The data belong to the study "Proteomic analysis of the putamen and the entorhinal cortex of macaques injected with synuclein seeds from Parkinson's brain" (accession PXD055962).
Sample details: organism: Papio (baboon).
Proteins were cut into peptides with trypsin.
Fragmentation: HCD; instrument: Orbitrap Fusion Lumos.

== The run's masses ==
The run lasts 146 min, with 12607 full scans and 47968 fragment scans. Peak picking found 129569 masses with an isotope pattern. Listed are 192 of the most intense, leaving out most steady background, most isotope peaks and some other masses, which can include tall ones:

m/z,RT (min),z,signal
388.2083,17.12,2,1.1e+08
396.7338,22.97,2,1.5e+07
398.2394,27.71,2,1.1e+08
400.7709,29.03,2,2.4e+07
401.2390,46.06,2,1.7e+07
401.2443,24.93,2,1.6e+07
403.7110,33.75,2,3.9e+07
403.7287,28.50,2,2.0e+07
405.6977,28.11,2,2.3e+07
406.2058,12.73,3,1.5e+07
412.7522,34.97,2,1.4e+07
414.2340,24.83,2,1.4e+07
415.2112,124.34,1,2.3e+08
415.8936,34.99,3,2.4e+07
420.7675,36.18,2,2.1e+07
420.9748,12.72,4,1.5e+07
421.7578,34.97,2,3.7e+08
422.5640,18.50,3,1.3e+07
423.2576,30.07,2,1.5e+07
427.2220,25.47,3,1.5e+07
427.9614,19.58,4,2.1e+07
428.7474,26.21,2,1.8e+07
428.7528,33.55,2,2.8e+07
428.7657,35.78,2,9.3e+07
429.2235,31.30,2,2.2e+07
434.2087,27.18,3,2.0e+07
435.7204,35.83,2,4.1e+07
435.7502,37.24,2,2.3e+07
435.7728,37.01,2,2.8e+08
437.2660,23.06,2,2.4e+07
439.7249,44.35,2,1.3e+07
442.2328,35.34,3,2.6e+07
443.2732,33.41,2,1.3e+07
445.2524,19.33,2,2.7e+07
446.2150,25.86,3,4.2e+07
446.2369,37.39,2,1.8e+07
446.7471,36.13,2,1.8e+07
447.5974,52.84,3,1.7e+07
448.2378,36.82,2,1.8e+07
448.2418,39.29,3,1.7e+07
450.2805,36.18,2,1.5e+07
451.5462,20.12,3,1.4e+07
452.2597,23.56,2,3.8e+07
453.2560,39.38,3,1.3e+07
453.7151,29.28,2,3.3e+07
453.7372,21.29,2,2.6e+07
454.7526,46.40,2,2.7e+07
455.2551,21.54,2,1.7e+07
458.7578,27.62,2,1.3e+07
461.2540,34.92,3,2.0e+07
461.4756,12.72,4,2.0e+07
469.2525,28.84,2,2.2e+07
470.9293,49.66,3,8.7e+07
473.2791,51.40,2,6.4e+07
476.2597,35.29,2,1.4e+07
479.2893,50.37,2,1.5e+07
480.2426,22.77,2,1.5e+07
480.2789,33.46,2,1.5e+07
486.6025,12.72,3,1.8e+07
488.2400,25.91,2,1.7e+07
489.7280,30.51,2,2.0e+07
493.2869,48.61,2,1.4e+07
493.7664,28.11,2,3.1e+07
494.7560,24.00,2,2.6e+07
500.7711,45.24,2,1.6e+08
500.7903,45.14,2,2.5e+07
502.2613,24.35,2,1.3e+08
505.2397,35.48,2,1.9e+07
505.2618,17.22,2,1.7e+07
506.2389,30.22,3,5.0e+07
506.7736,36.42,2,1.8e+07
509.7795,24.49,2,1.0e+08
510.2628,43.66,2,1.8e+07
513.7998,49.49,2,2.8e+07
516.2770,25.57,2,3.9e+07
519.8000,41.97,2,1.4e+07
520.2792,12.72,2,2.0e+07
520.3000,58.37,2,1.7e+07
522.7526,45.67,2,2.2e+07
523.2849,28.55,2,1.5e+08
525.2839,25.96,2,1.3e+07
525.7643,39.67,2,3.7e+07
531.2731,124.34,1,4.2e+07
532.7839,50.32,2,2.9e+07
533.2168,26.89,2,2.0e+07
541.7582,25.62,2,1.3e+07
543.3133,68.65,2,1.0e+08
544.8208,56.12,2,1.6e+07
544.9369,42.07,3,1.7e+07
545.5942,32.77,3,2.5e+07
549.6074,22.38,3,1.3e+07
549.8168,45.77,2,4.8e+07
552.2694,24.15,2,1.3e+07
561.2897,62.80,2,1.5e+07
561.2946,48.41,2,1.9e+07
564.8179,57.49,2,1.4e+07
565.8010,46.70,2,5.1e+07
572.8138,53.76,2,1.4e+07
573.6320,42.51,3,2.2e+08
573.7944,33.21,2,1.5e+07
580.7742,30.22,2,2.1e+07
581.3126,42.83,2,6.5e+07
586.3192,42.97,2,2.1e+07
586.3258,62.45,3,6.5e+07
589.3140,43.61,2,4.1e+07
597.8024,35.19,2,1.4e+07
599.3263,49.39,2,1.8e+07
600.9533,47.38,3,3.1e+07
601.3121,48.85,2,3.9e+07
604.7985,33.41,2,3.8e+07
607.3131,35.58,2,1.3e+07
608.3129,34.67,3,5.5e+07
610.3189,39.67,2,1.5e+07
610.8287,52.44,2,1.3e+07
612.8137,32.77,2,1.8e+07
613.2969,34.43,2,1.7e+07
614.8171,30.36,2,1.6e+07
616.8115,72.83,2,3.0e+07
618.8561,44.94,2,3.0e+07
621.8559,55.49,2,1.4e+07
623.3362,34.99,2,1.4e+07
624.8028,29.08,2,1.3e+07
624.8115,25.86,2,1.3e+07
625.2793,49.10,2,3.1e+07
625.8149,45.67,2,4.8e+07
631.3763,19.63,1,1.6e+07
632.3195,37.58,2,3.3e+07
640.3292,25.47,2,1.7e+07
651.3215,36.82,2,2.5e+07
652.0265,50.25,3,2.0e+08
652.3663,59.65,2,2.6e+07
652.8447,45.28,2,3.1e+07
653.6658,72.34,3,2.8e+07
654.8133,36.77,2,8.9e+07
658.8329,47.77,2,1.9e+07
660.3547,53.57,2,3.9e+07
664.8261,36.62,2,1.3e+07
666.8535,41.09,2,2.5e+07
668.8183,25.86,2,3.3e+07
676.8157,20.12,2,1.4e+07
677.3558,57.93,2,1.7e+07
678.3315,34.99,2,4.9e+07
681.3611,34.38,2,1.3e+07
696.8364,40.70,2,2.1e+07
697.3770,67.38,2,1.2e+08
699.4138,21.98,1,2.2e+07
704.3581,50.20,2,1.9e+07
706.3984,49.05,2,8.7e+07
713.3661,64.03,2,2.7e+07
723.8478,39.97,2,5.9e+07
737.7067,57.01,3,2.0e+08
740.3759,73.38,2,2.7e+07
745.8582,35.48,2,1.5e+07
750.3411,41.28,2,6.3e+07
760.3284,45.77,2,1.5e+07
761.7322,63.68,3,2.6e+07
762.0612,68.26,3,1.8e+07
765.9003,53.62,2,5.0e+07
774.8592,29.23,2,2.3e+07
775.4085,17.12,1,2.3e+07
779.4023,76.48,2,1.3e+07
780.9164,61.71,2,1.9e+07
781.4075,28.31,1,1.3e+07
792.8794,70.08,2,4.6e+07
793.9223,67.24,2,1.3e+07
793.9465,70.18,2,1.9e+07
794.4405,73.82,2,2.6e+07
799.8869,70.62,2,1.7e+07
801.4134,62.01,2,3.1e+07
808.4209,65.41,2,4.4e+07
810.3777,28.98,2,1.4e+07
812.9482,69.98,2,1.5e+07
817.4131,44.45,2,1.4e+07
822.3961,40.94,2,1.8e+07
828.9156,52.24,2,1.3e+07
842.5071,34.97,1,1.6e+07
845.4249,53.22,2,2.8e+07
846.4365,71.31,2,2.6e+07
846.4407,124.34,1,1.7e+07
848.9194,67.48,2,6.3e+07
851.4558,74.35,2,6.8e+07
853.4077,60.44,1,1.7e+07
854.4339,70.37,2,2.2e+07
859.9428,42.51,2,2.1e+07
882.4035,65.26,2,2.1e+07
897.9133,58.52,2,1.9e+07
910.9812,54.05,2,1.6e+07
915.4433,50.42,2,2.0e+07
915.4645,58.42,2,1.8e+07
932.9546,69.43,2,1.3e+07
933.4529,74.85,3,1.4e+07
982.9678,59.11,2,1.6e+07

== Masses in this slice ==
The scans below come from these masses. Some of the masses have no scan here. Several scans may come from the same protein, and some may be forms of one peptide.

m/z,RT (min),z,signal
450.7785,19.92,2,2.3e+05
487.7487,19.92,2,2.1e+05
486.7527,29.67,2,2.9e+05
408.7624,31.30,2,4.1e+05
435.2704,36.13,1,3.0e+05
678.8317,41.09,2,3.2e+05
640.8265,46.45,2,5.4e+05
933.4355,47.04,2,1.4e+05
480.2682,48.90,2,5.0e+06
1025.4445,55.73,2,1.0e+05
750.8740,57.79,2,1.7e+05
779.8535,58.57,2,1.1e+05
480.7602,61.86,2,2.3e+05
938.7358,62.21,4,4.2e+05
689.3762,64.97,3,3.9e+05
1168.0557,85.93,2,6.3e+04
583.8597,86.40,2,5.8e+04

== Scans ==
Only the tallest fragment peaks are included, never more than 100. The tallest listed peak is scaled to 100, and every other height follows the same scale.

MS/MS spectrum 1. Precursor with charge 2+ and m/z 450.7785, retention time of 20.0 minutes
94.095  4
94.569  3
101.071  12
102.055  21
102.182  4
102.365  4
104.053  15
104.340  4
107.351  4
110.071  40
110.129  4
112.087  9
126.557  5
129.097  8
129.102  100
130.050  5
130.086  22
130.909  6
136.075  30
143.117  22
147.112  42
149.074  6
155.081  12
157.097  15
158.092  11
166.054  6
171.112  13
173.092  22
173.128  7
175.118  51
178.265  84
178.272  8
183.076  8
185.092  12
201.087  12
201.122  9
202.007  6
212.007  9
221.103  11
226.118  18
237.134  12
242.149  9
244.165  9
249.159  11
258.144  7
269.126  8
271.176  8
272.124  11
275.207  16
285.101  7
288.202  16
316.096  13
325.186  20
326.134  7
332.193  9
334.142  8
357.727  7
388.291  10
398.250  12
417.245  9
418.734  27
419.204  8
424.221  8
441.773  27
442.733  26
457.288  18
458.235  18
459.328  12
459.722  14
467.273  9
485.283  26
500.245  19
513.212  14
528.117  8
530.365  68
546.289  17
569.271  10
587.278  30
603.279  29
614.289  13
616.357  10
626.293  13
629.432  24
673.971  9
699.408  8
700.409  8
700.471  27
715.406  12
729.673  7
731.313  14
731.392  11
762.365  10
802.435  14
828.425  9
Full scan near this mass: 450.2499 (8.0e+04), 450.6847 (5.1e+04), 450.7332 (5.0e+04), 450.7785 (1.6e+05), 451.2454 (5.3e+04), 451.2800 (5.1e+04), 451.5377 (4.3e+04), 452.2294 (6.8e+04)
Peptide candidates: {"EAAVAALKK": "very high, 99%"}
From: NAD(P)H dehydrogenase [quinone] 1 (NQO1, A0A2I3M1D6, Papio anubis)
Peak assignments:
mz,ion
102.055,a1
129.102,y1-H2O
130.086,y1-NH3
147.112,y1
173.092,a2
183.076,b2-H2O
201.087,b2
242.149,int(AAV)
272.124,b3
275.207,y2
388.291,y3
424.221,b5-H2O
441.773,p-H2O++
459.328,y4
530.365,y5
629.432,y6
700.471,y7

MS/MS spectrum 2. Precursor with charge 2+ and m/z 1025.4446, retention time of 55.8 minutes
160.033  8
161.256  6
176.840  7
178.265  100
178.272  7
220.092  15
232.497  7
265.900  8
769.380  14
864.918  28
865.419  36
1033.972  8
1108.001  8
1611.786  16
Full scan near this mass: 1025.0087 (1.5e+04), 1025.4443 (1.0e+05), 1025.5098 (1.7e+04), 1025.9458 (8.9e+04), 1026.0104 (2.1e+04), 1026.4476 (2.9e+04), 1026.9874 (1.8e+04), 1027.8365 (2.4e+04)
Peptide candidates: {"NLQDGQISDTGDLGEDTASN": "low, 60%"}
From: Kinesin-like protein KIF21A (KIF21A, A0A2I3N9H1, Papio anubis), if the peptide is right
Peak assignments:
mz,ion
220.092,y2
769.380,b7

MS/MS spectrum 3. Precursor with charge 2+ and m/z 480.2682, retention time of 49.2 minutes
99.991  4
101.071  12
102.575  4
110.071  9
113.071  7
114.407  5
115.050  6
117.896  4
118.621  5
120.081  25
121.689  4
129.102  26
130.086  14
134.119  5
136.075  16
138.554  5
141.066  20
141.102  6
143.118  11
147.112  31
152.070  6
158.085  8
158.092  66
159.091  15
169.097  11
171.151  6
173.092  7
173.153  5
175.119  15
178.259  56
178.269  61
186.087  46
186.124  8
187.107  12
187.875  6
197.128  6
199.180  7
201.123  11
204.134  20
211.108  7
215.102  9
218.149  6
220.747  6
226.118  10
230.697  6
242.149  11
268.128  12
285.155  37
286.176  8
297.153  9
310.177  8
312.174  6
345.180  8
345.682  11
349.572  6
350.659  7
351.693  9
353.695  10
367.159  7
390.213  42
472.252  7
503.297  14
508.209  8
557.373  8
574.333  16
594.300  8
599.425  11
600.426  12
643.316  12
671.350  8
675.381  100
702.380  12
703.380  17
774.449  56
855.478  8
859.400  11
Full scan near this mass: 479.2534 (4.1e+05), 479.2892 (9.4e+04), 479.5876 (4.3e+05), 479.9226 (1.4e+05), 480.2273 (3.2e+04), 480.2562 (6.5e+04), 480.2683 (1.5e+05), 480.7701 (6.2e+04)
Peptide candidates: {"NAVTALWGK": "very high, 99%"}
From: Hemoglobin subunit beta (HBB, Q9TSP1, Papio anubis) (or a close relative)
Peak assignments:
mz,ion
129.102,y1-H2O
130.086,y1-NH3
147.112,y1
158.092,a2
159.091,Imm-W
173.092,int(TA)
186.087,b2
186.124,y2-H2O
187.107,y2-NH3
201.123,int(VT)
204.134,y2
268.128,b3-NH3
285.155,b3
286.176,int(TAL)
390.213,y3
472.252,int(TALW)
503.297,y4
574.333,y5
675.381,y6
774.449,y7

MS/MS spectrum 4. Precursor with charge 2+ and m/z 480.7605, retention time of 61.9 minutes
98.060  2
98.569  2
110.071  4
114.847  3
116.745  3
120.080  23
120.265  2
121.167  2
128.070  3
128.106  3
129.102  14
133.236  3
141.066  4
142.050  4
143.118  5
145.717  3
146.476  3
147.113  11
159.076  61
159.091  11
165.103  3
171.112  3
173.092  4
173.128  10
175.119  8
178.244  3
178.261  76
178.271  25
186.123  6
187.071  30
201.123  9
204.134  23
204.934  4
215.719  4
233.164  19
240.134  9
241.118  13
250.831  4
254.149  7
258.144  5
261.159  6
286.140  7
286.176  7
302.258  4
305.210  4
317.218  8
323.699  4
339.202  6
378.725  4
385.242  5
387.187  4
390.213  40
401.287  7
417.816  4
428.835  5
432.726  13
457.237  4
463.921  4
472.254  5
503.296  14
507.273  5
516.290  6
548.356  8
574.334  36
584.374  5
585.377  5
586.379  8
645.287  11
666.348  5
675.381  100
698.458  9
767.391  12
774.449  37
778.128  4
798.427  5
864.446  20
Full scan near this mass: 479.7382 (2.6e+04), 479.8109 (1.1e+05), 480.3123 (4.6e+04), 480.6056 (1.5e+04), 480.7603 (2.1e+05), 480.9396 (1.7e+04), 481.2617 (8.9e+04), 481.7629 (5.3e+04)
Against scan 3, the neutral mass is about 0.98 Da heavier. Shared peaks include that scan's y1, y2, y3, y4, y5, y6 and y7. Shifted by that mass: that scan's b2 to 187.071, b3 to 286.140.
Peptide candidates: {"N(+0.98)AVTALWGK": "very high, 98%"}
From: Hemoglobin subunit beta (HBB, Q9TSP1, Papio anubis) (or a close relative)
Peak assignments:
mz,ion
129.102,y1-H2O
143.118,int(AV-CO)
147.113,y1
159.076,a2
159.091,Imm-W
171.112,int(AV)
173.092,int(TA)
173.128,int(VT-CO)
186.123,y2-H2O
187.071,b2
201.123,int(VT)
204.134,y2
258.144,a3
286.140,b3
286.176,int(TAL)
378.725,y7-H2O++
385.242,int(VTAL)
387.187,b4
390.213,y3
472.254,int(TALW)
503.296,y4
574.334,y5
675.381,y6
774.449,y7

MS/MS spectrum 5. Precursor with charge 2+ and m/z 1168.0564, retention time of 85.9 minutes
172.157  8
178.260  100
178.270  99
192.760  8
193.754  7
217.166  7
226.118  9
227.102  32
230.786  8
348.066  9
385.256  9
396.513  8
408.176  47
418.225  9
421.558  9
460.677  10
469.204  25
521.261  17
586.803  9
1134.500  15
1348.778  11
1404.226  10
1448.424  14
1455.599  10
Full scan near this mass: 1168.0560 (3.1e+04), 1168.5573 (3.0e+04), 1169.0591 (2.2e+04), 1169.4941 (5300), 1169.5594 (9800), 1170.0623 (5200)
Peptide candidates: {"EGQGSSAVGFDVPQQDVILPEY": "low, 60%"}
From: Calcium/calmodulin-dependent protein kinase type IV (CAMK4, A0A096N9Y8, Papio anubis), if the peptide is right
Peak assignments:
mz,ion
408.176,y3
521.261,y4
1134.500,b12

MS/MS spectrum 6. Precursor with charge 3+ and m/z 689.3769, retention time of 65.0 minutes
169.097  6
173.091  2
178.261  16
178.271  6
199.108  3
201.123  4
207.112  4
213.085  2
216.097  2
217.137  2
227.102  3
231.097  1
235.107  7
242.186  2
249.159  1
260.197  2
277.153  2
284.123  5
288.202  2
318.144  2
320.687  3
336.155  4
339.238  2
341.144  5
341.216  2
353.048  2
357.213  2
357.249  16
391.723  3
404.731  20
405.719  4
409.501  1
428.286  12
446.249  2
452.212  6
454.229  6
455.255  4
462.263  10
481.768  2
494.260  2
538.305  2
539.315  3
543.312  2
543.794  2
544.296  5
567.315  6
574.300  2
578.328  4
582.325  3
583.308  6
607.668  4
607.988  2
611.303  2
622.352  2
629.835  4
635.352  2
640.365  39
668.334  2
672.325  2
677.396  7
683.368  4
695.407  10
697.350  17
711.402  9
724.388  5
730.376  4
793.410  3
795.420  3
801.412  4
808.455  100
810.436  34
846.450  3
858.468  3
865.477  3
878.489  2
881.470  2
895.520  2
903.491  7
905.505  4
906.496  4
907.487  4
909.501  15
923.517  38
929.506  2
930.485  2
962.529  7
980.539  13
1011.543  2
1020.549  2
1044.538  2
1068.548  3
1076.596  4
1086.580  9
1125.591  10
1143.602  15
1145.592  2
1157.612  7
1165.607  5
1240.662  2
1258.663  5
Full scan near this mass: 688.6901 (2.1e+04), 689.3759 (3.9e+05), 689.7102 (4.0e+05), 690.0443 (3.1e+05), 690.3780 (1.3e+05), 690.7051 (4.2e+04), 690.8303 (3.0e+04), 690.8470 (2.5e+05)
Peptide candidates: {"DLKPENLLYATPAPDAPLK": "very high, 99%"}
From: Calcium/calmodulin-dependent protein kinase type IV (CAMK4, A0A096N9Y8, Papio anubis)
Peak assignments:
mz,ion
169.097,int(PA)
173.091,int(AT)
199.108,int(TP)
201.123,a2
207.112,int(YA-CO)
213.085,int(PD)
227.102,int(PE)
235.107,int(YA)
242.186,y2-H2O
249.159,int(LY-CO)
260.197,y2
277.153,int(LY)
284.123,int(APD)
318.144,int(YAT-H2O)
320.687,y6++
336.155,int(YAT)
339.238,y3-H2O
341.144,int(PEN)
341.216,int(NLL)
357.213,b3
357.249,y3
404.731,y8++
405.719,b7++
428.286,y4
446.249,y9-H2O++
452.212,int(PAPDA)
454.229,int(PENL)
455.255,y9++
462.263,b8++
481.768,y10-H2O++
494.260,int(PDAPL)
543.312,y5
543.794,b9++
567.315,int(PENLL)
583.308,b5
622.352,y6-H2O
629.835,b11++
640.365,y6
683.368,p-H2O+++
697.350,b6
711.402,y7
730.376,int(PENLLY)
793.410,b7-NH3
808.455,y8
810.436,b7
895.520,a8
905.505,b8-H2O
906.496,b8-NH3
909.501,y9
923.517,b8
962.529,y10-H2O
980.539,y10
1086.580,b9
1125.591,y11-H2O
1143.602,y11
1157.612,b10
1240.662,b11-H2O
1258.663,b11

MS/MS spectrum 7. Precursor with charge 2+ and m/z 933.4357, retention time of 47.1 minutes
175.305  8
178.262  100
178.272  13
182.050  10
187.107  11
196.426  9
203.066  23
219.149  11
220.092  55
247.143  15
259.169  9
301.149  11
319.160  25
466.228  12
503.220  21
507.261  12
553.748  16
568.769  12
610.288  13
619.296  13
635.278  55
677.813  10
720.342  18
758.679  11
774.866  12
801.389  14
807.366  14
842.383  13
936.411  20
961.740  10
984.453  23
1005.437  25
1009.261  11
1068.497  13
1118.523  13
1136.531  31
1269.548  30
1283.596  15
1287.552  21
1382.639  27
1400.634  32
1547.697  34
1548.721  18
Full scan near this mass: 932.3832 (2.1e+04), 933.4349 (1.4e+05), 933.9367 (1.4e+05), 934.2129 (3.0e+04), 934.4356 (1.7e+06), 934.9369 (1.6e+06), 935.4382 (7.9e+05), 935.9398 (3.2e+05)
Peptide candidates: {"YTPSGHAGAAASESLFVSN": "high, 90%"}
From: Fructose-bisphosphate aldolase (A0A2I3LTA4, Papio anubis)
Peak assignments:
mz,ion
187.107,int(VS)
203.066,y2-NH3
219.149,int(FV-CO)
220.092,y2
247.143,int(FV)
301.149,y3-H2O
319.160,y3
466.228,y4
635.278,b14-H2O++
801.389,y17++
842.383,b9
984.453,b11
1269.548,b14-H2O
1287.552,b14
1382.639,b15-H2O
1400.634,b15
1547.697,b16

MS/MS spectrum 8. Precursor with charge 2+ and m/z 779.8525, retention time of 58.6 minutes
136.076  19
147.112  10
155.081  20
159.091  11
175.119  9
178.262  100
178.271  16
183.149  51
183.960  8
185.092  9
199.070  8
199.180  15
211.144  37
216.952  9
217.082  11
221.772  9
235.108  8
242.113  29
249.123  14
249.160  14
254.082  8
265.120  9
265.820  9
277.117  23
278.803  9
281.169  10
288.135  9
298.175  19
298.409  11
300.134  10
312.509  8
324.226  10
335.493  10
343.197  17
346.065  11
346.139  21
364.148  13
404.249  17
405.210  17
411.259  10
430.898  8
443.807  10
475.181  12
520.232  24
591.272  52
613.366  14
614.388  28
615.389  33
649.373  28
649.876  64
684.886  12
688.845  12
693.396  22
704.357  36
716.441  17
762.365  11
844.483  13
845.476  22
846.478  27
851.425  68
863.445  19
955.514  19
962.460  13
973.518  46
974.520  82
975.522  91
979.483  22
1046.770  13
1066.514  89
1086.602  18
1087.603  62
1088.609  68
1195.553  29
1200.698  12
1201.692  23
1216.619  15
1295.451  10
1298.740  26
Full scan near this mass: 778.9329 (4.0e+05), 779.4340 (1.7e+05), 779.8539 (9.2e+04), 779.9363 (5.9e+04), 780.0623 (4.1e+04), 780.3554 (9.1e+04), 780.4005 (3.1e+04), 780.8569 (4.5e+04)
Peptide candidates: {"ESFESQFLADTER": "very high, 99%"}
From: Cullin-1 (CUL1, A0A096N574, Papio anubis)
Peak assignments:
mz,ion
175.119,y1
199.070,b2-H2O
217.082,b2
346.139,b3-H2O
364.148,b3
405.210,y3
475.181,b4-H2O
520.232,y4
591.272,y5
704.357,y6
851.425,y7
962.460,y8-NH3
979.483,y8
1066.514,y9
1195.553,y10
Likely co-fragmented peptide: ATSPLIEETPIGSIK (2+), giving y1 147.112, y4 404.249, y6 614.388, y9 973.518, y10 1086.602

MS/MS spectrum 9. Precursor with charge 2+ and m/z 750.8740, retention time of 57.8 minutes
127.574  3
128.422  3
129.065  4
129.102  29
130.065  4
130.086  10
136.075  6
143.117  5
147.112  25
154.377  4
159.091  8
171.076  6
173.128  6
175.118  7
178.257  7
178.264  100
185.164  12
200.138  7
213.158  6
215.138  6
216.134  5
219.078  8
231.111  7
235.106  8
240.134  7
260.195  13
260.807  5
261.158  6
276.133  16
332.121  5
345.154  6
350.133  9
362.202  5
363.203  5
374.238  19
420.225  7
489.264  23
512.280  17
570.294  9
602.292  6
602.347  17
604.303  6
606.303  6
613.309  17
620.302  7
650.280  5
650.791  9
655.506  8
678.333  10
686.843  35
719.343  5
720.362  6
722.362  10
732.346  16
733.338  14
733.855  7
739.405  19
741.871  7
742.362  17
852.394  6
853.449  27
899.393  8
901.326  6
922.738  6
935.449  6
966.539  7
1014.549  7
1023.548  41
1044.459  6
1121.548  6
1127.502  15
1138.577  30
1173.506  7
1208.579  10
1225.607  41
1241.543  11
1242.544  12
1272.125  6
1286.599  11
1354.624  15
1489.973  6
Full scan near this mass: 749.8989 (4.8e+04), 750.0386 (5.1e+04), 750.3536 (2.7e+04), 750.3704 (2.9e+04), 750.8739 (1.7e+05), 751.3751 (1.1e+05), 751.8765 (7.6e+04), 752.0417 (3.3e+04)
Peptide candidates: {"GAFSDGLNHLDNLK": "very high, 99%"}
From: Hemoglobin subunit beta (HBB, Q9TSP1, Papio anubis) (or a close relative)
Peak assignments:
mz,ion
129.065,b2
129.102,y1-H2O
130.086,y1-NH3
147.112,y1
235.106,int(FS)
260.195,y2
276.133,b3
332.121,int(FSD-H2O)
345.154,b4-H2O
350.133,int(FSD)
374.238,y3
489.264,y4
512.280,y9++
602.347,y5
604.303,y11-H2O++
613.309,y11++
678.333,y12-NH3++
686.843,y12++
722.362,y13++
739.405,y6
741.871,p-H2O++
742.362,p-NH3++
853.449,y7
899.393,b9
966.539,y8
1023.548,y9
1121.548,y10-NH3
1127.502,b11
1138.577,y10
1208.579,y11-NH3
1225.607,y11
1241.543,b12
1242.544,b12 iso1
1354.624,b13

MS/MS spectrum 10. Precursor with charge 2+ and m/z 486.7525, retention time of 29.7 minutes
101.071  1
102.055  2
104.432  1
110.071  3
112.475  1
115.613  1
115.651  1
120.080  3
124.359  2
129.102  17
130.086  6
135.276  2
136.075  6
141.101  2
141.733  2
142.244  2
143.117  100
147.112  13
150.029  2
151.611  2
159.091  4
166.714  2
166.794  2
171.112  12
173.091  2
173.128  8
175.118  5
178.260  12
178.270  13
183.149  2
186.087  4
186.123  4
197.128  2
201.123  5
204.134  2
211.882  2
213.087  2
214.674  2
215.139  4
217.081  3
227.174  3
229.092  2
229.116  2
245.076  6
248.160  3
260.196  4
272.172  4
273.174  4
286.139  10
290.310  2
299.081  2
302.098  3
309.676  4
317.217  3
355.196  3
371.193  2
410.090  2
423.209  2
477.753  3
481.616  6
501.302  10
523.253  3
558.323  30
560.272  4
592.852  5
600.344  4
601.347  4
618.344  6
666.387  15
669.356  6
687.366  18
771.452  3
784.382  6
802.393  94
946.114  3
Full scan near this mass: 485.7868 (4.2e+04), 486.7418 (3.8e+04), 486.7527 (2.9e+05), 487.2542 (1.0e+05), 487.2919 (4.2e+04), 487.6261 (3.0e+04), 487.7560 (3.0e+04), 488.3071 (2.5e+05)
Peptide candidates: {"GIDEGPSGLK": "very high, 99%"}
From: Glycerol-3-phosphate dehydrogenase [NAD(+)] (GPD1, A0A096N5Z3, Papio anubis)
Peak assignments:
mz,ion
102.055,Imm-E
129.102,y1-H2O
130.086,y1-NH3
143.117,a2
147.112,y1
171.112,b2
201.123,int(ID-CO)
217.081,int(DE-CO)
229.116,int(ID)
245.076,int(DE)
260.196,y2
286.139,b3
302.098,int(DEG)
317.217,y3
355.196,int(PSGL)
501.302,y5
558.323,y6
669.356,y7-H2O
687.366,y7
784.382,y8-H2O
802.393,y8

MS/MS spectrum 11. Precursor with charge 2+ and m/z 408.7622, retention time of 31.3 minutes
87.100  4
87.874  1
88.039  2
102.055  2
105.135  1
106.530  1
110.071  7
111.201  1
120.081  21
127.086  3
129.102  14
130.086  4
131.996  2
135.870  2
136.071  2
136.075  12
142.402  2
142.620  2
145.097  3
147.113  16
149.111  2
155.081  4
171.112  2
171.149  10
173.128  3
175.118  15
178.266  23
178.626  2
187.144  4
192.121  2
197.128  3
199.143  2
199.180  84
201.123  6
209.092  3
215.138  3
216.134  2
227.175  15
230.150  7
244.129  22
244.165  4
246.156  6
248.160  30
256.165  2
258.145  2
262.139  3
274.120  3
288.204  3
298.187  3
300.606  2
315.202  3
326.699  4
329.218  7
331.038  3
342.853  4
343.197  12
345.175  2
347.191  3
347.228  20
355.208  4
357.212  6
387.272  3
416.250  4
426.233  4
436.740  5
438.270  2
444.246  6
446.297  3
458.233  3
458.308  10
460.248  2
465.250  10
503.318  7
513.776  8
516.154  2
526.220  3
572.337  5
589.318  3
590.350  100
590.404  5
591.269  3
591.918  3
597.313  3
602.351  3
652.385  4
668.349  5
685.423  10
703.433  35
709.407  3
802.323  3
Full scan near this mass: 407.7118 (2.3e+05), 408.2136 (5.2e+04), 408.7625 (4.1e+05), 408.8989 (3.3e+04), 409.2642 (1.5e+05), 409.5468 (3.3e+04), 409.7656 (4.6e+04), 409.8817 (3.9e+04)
Peptide candidates: {"ILSGVVTK": "very high, 99%"}
From: Small ribosomal subunit protein uS17 (RPS11, A0A096MQQ2, Papio anubis)
Peak assignments:
mz,ion
129.102,y1-H2O
130.086,y1-NH3
147.113,y1
171.149,int(VV-CO)
173.128,int(LS-CO)
199.143,int(VV)
199.180,a2
201.123,int(LS)
215.138,y4-NH3++
227.175,b2
230.150,y2-H2O
244.129,int(SGV)
248.160,y2
256.165,int(GVV)
258.145,int(LSG)
329.218,y3-H2O
343.197,int(SGVV)
347.228,y3
357.212,int(LSGV)
446.297,y4
503.318,y5
572.337,y6-H2O
590.350,y6
685.423,y7-H2O
703.433,y7

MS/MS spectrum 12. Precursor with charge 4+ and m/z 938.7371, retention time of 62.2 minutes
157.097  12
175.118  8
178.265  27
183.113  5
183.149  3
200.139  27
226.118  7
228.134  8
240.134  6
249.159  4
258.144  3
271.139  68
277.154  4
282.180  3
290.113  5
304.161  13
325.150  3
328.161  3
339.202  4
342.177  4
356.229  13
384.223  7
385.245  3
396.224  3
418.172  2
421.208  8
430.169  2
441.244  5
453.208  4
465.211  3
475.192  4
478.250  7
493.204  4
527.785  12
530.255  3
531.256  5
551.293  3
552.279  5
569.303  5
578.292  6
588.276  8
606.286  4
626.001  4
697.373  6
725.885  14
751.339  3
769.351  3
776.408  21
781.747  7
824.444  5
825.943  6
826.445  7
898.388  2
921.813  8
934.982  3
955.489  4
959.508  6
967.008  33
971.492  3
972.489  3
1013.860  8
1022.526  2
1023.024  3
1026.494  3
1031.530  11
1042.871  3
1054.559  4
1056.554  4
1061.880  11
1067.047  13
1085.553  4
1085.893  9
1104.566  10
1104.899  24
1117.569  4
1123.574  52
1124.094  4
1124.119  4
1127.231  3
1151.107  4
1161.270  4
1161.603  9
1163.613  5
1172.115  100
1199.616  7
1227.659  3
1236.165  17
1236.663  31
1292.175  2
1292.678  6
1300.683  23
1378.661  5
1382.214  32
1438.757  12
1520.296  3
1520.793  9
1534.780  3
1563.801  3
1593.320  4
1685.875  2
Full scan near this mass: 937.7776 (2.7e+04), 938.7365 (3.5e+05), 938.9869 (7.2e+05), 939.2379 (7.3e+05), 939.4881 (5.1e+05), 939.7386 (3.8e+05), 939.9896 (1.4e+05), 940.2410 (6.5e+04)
Peptide candidates: {"GVNIGGAGSYIYEKPLAEGPQVTGPIEVPTARPEER": "very high, 99%"}
From: Cysteine-rich protein 2 (CRIP2, A0A096NK83, Papio anubis)
Peak assignments:
mz,ion
157.097,b2
175.118,y1
200.139,int(NI-CO)
226.118,int(PQ)
228.134,int(NI)
240.134,int(EK-H2O)
249.159,int(YI-CO)
258.144,int(EK)
271.139,b3
277.154,int(YI)
282.180,int(PLA)
304.161,y2
342.177,int(NIGG)
356.229,a4
384.223,b4
421.208,y7-NH3++
441.244,b5
478.250,y8++
527.785,y9++
530.255,y4
551.293,b7-H2O
552.279,b7-NH3
569.303,b7
626.001,y17+++
697.373,y12++
725.885,y13++
776.408,y14++
781.747,y22+++
824.444,y23+++
825.943,y15++
826.445,y15++ iso1
921.813,y25+++
955.489,y8
959.508,y26+++
967.008,y18++
971.492,b11-H2O
972.489,b11-H2O iso1
1013.860,y27+++
1022.526,y19-H2O++
1023.024,y19-NH3++
1031.530,y19++
1042.871,y28+++
1054.559,y9
1061.880,y29+++
1067.047,y20++
1085.553,y30+++
1085.893,y30+++ iso1
1104.566,y31+++
1104.899,y31+++ iso1
1161.270,y33+++
1161.603,y33+++ iso1
1163.613,y22-NH3++
1172.115,y22++
1227.659,y23-NH3++
1236.165,y23++
1236.663,y23++ iso1
1292.175,y24-NH3++
1292.678,y24-NH3++ iso1
1300.683,y24++
1382.214,y25++
1438.757,y26++
1520.296,y27++
1520.793,y27++ iso1
1534.780,y14-NH3
1563.801,y28++

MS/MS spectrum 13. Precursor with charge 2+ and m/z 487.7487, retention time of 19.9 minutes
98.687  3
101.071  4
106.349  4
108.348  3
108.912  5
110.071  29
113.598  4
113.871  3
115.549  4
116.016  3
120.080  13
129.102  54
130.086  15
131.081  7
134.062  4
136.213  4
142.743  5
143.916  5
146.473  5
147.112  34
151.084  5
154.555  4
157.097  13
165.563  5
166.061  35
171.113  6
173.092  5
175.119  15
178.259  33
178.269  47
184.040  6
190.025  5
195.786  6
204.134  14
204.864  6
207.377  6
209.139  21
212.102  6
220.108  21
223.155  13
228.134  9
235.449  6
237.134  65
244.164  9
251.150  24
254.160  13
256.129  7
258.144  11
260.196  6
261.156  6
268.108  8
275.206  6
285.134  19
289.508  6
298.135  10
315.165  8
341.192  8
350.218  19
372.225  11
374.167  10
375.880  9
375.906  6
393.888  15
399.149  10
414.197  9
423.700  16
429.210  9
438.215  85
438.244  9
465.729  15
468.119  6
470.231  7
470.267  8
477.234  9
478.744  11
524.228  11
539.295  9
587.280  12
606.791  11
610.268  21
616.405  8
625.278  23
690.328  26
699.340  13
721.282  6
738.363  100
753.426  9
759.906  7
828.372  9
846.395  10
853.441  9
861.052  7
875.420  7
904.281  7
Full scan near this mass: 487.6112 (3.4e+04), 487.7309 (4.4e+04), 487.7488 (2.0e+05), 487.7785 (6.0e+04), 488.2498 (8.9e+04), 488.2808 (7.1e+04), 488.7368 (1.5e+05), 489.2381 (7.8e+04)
Peptide candidates: {"VHLTPEEK with a sodium ion in place of a proton (+21.982 Da) (unlocalised)": "high, 90%"}
From: Hemoglobin subunit beta (HBB, Q9TSP1, Papio anubis) (or a close relative)
Peak assignments:
mz,ion
110.071,Imm-H
129.102,y1-H2O
130.086,y1-NH3
147.112,y1
209.139,a2
237.134,b2
298.135,y2
350.218,b3
429.210,y7-H2O++
438.215,y7++
478.744,p-H2O++
524.228,y4
625.278,y5
738.363,y6
875.420,y7

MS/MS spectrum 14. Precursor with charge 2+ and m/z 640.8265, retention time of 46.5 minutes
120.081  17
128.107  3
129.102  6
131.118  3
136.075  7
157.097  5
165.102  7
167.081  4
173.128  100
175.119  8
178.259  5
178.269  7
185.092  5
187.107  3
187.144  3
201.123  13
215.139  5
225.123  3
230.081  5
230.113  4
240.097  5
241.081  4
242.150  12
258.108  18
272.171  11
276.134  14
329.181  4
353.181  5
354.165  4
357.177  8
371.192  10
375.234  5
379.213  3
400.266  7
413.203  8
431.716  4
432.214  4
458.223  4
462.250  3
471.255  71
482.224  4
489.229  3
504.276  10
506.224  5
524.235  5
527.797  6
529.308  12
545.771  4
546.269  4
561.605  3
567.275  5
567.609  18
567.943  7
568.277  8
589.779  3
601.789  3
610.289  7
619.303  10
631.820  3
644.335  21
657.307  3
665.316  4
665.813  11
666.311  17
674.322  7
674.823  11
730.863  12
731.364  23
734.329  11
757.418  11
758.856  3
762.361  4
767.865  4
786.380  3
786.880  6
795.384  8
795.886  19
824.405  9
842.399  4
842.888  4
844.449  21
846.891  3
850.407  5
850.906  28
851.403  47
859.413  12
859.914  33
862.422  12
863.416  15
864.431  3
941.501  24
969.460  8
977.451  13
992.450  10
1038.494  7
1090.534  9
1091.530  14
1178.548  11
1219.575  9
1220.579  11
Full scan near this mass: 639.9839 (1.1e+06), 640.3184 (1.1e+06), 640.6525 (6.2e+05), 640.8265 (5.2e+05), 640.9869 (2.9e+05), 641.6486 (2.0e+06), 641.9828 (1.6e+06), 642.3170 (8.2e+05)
Peptide candidates: {"(-17.03)-QDLPSLDEKPR": "very high, 99%"}
From: Heat shock protein 105 kDa (HSPH1, A0A096MWZ0, Papio anubis)
Peak assignments:
mz,ion
175.119,y1
272.171,y2
379.213,y6++
400.266,y3
413.203,int(DLPS)
462.250,y8-H2O++
471.255,y8++
506.224,b5-H2O
524.235,b5
527.797,y9++
529.308,y4
619.303,b6-H2O
631.820,p-H2O++
644.335,y5
734.329,b7-H2O
757.418,y6
844.449,y7
941.501,y8
992.450,b9-NH3
Likely co-fragmented peptide: SIQEIQELDKDDESLR (3+), giving b2 201.123, b3 329.181, y3 375.234, b4 458.223, y4 504.276, y7 862.422, y8 977.451, y9 1090.534, y10 1219.575

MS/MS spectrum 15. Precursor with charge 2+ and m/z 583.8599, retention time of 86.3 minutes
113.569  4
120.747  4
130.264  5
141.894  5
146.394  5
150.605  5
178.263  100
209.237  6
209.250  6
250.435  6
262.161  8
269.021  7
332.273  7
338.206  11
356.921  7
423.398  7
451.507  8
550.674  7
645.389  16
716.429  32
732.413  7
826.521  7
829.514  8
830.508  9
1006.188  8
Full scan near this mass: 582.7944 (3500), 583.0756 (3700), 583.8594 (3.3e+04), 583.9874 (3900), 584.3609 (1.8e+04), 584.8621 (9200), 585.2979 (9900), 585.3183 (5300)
Peptide candidates: {"(-17.03)-QLIIASIGQLK": "high, 90%"}
From: Tubulin-specific chaperone E (TBCE, A0A096N7W2, Papio anubis)
Peak assignments:
mz,ion
338.206,b3
645.389,y6
716.429,y7
829.514,y8

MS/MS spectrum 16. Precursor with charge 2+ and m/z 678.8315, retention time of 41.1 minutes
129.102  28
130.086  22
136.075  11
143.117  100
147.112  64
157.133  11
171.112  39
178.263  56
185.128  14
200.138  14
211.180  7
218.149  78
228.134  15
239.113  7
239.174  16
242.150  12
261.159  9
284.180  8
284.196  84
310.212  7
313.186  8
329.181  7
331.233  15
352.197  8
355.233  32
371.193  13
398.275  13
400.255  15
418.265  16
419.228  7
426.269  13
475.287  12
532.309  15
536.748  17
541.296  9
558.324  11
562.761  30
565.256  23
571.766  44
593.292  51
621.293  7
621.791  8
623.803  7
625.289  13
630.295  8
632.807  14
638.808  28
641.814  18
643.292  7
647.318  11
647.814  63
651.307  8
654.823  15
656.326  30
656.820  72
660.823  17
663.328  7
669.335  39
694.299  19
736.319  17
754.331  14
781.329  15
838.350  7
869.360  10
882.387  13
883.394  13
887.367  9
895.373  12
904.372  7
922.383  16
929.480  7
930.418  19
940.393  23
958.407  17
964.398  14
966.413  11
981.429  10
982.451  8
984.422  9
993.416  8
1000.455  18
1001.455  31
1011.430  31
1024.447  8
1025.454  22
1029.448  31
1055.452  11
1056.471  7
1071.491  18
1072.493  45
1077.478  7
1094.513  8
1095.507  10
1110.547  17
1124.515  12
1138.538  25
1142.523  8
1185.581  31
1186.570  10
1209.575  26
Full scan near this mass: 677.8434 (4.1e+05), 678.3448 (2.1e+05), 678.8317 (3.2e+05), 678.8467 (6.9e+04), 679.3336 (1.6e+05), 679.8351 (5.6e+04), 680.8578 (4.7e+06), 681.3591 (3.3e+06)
Peptide candidates: {"GILAADESTGSIAK with an aluminium ion in place of three protons (+23.958 Da) (unlocalised)": "high, 90%"}
From: Fructose-bisphosphate aldolase (A0A2I3LTA4, Papio anubis)
Peak assignments:
mz,ion
129.102,y1-H2O
130.086,y1-NH3
143.117,a2
147.112,y1
171.112,b2
200.138,y2-H2O
218.149,y2
284.196,b3
329.181,int(GSIA)
331.233,y3
355.233,b4
398.275,a5
400.255,y4-H2O
418.265,y4
426.269,b5
475.287,y5
558.324,y6-H2O
565.256,b6
694.299,b7
781.329,b8
984.422,y10-H2O
1055.452,y11-H2O

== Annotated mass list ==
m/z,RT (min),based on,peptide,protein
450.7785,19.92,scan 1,EAAVAALKK,NQO1
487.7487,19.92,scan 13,"VHLTPEEK and a sodium ion in place of a proton (+21.982 Da), position not fixed by the fragments",HBB (or a close relative)
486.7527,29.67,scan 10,GIDEGPSGLK,GPD1
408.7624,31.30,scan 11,ILSGVVTK,RPS11
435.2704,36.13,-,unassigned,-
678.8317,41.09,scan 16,"GILAADESTGSIAK plus an aluminium ion in place of three protons (+23.958 Da), site not determined",Fructose-bisphosphate aldolase (A0A2I3LTA4)
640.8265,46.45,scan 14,(-17.03)-QDLPSLDEKPR,HSPH1
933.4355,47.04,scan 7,YTPSGHAGAAASESLFVSN,Fructose-bisphosphate aldolase (A0A2I3LTA4)
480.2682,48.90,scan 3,NAVTALWGK,HBB (or a close relative)
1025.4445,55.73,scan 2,NLQDGQISDTGDLGEDTASN (uncertain),"KIF21A, if the peptide is right"
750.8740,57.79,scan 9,GAFSDGLNHLDNLK,HBB (or a close relative)
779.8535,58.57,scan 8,ESFESQFLADTER,CUL1
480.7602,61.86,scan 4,N(+0.98)AVTALWGK,HBB (or a close relative)
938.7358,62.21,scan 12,GVNIGGAGSYIYEKPLAEGPQVTGPIEVPTARPEER,CRIP2
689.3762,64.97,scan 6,DLKPENLLYATPAPDAPLK,CAMK4
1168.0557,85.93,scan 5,EGQGSSAVGFDVPQQDVILPEY (uncertain),"CAMK4, if the peptide is right"
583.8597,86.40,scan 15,(-17.03)-QLIIASIGQLK,TBCE

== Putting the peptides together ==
- Scans 3, 4, 9 and 13: 3 peptides of Hemoglobin subunit beta (HBB, Q9TSP1, Papio anubis). These scans cover residues 2-18 and 70-83 of its 147 residues.
- Scans 7 and 16: 2 peptides of Fructose-bisphosphate aldolase (A0A2I3LTA4, Papio anubis). These scans cover residues 29-42 and 347-365 of its 368 residues.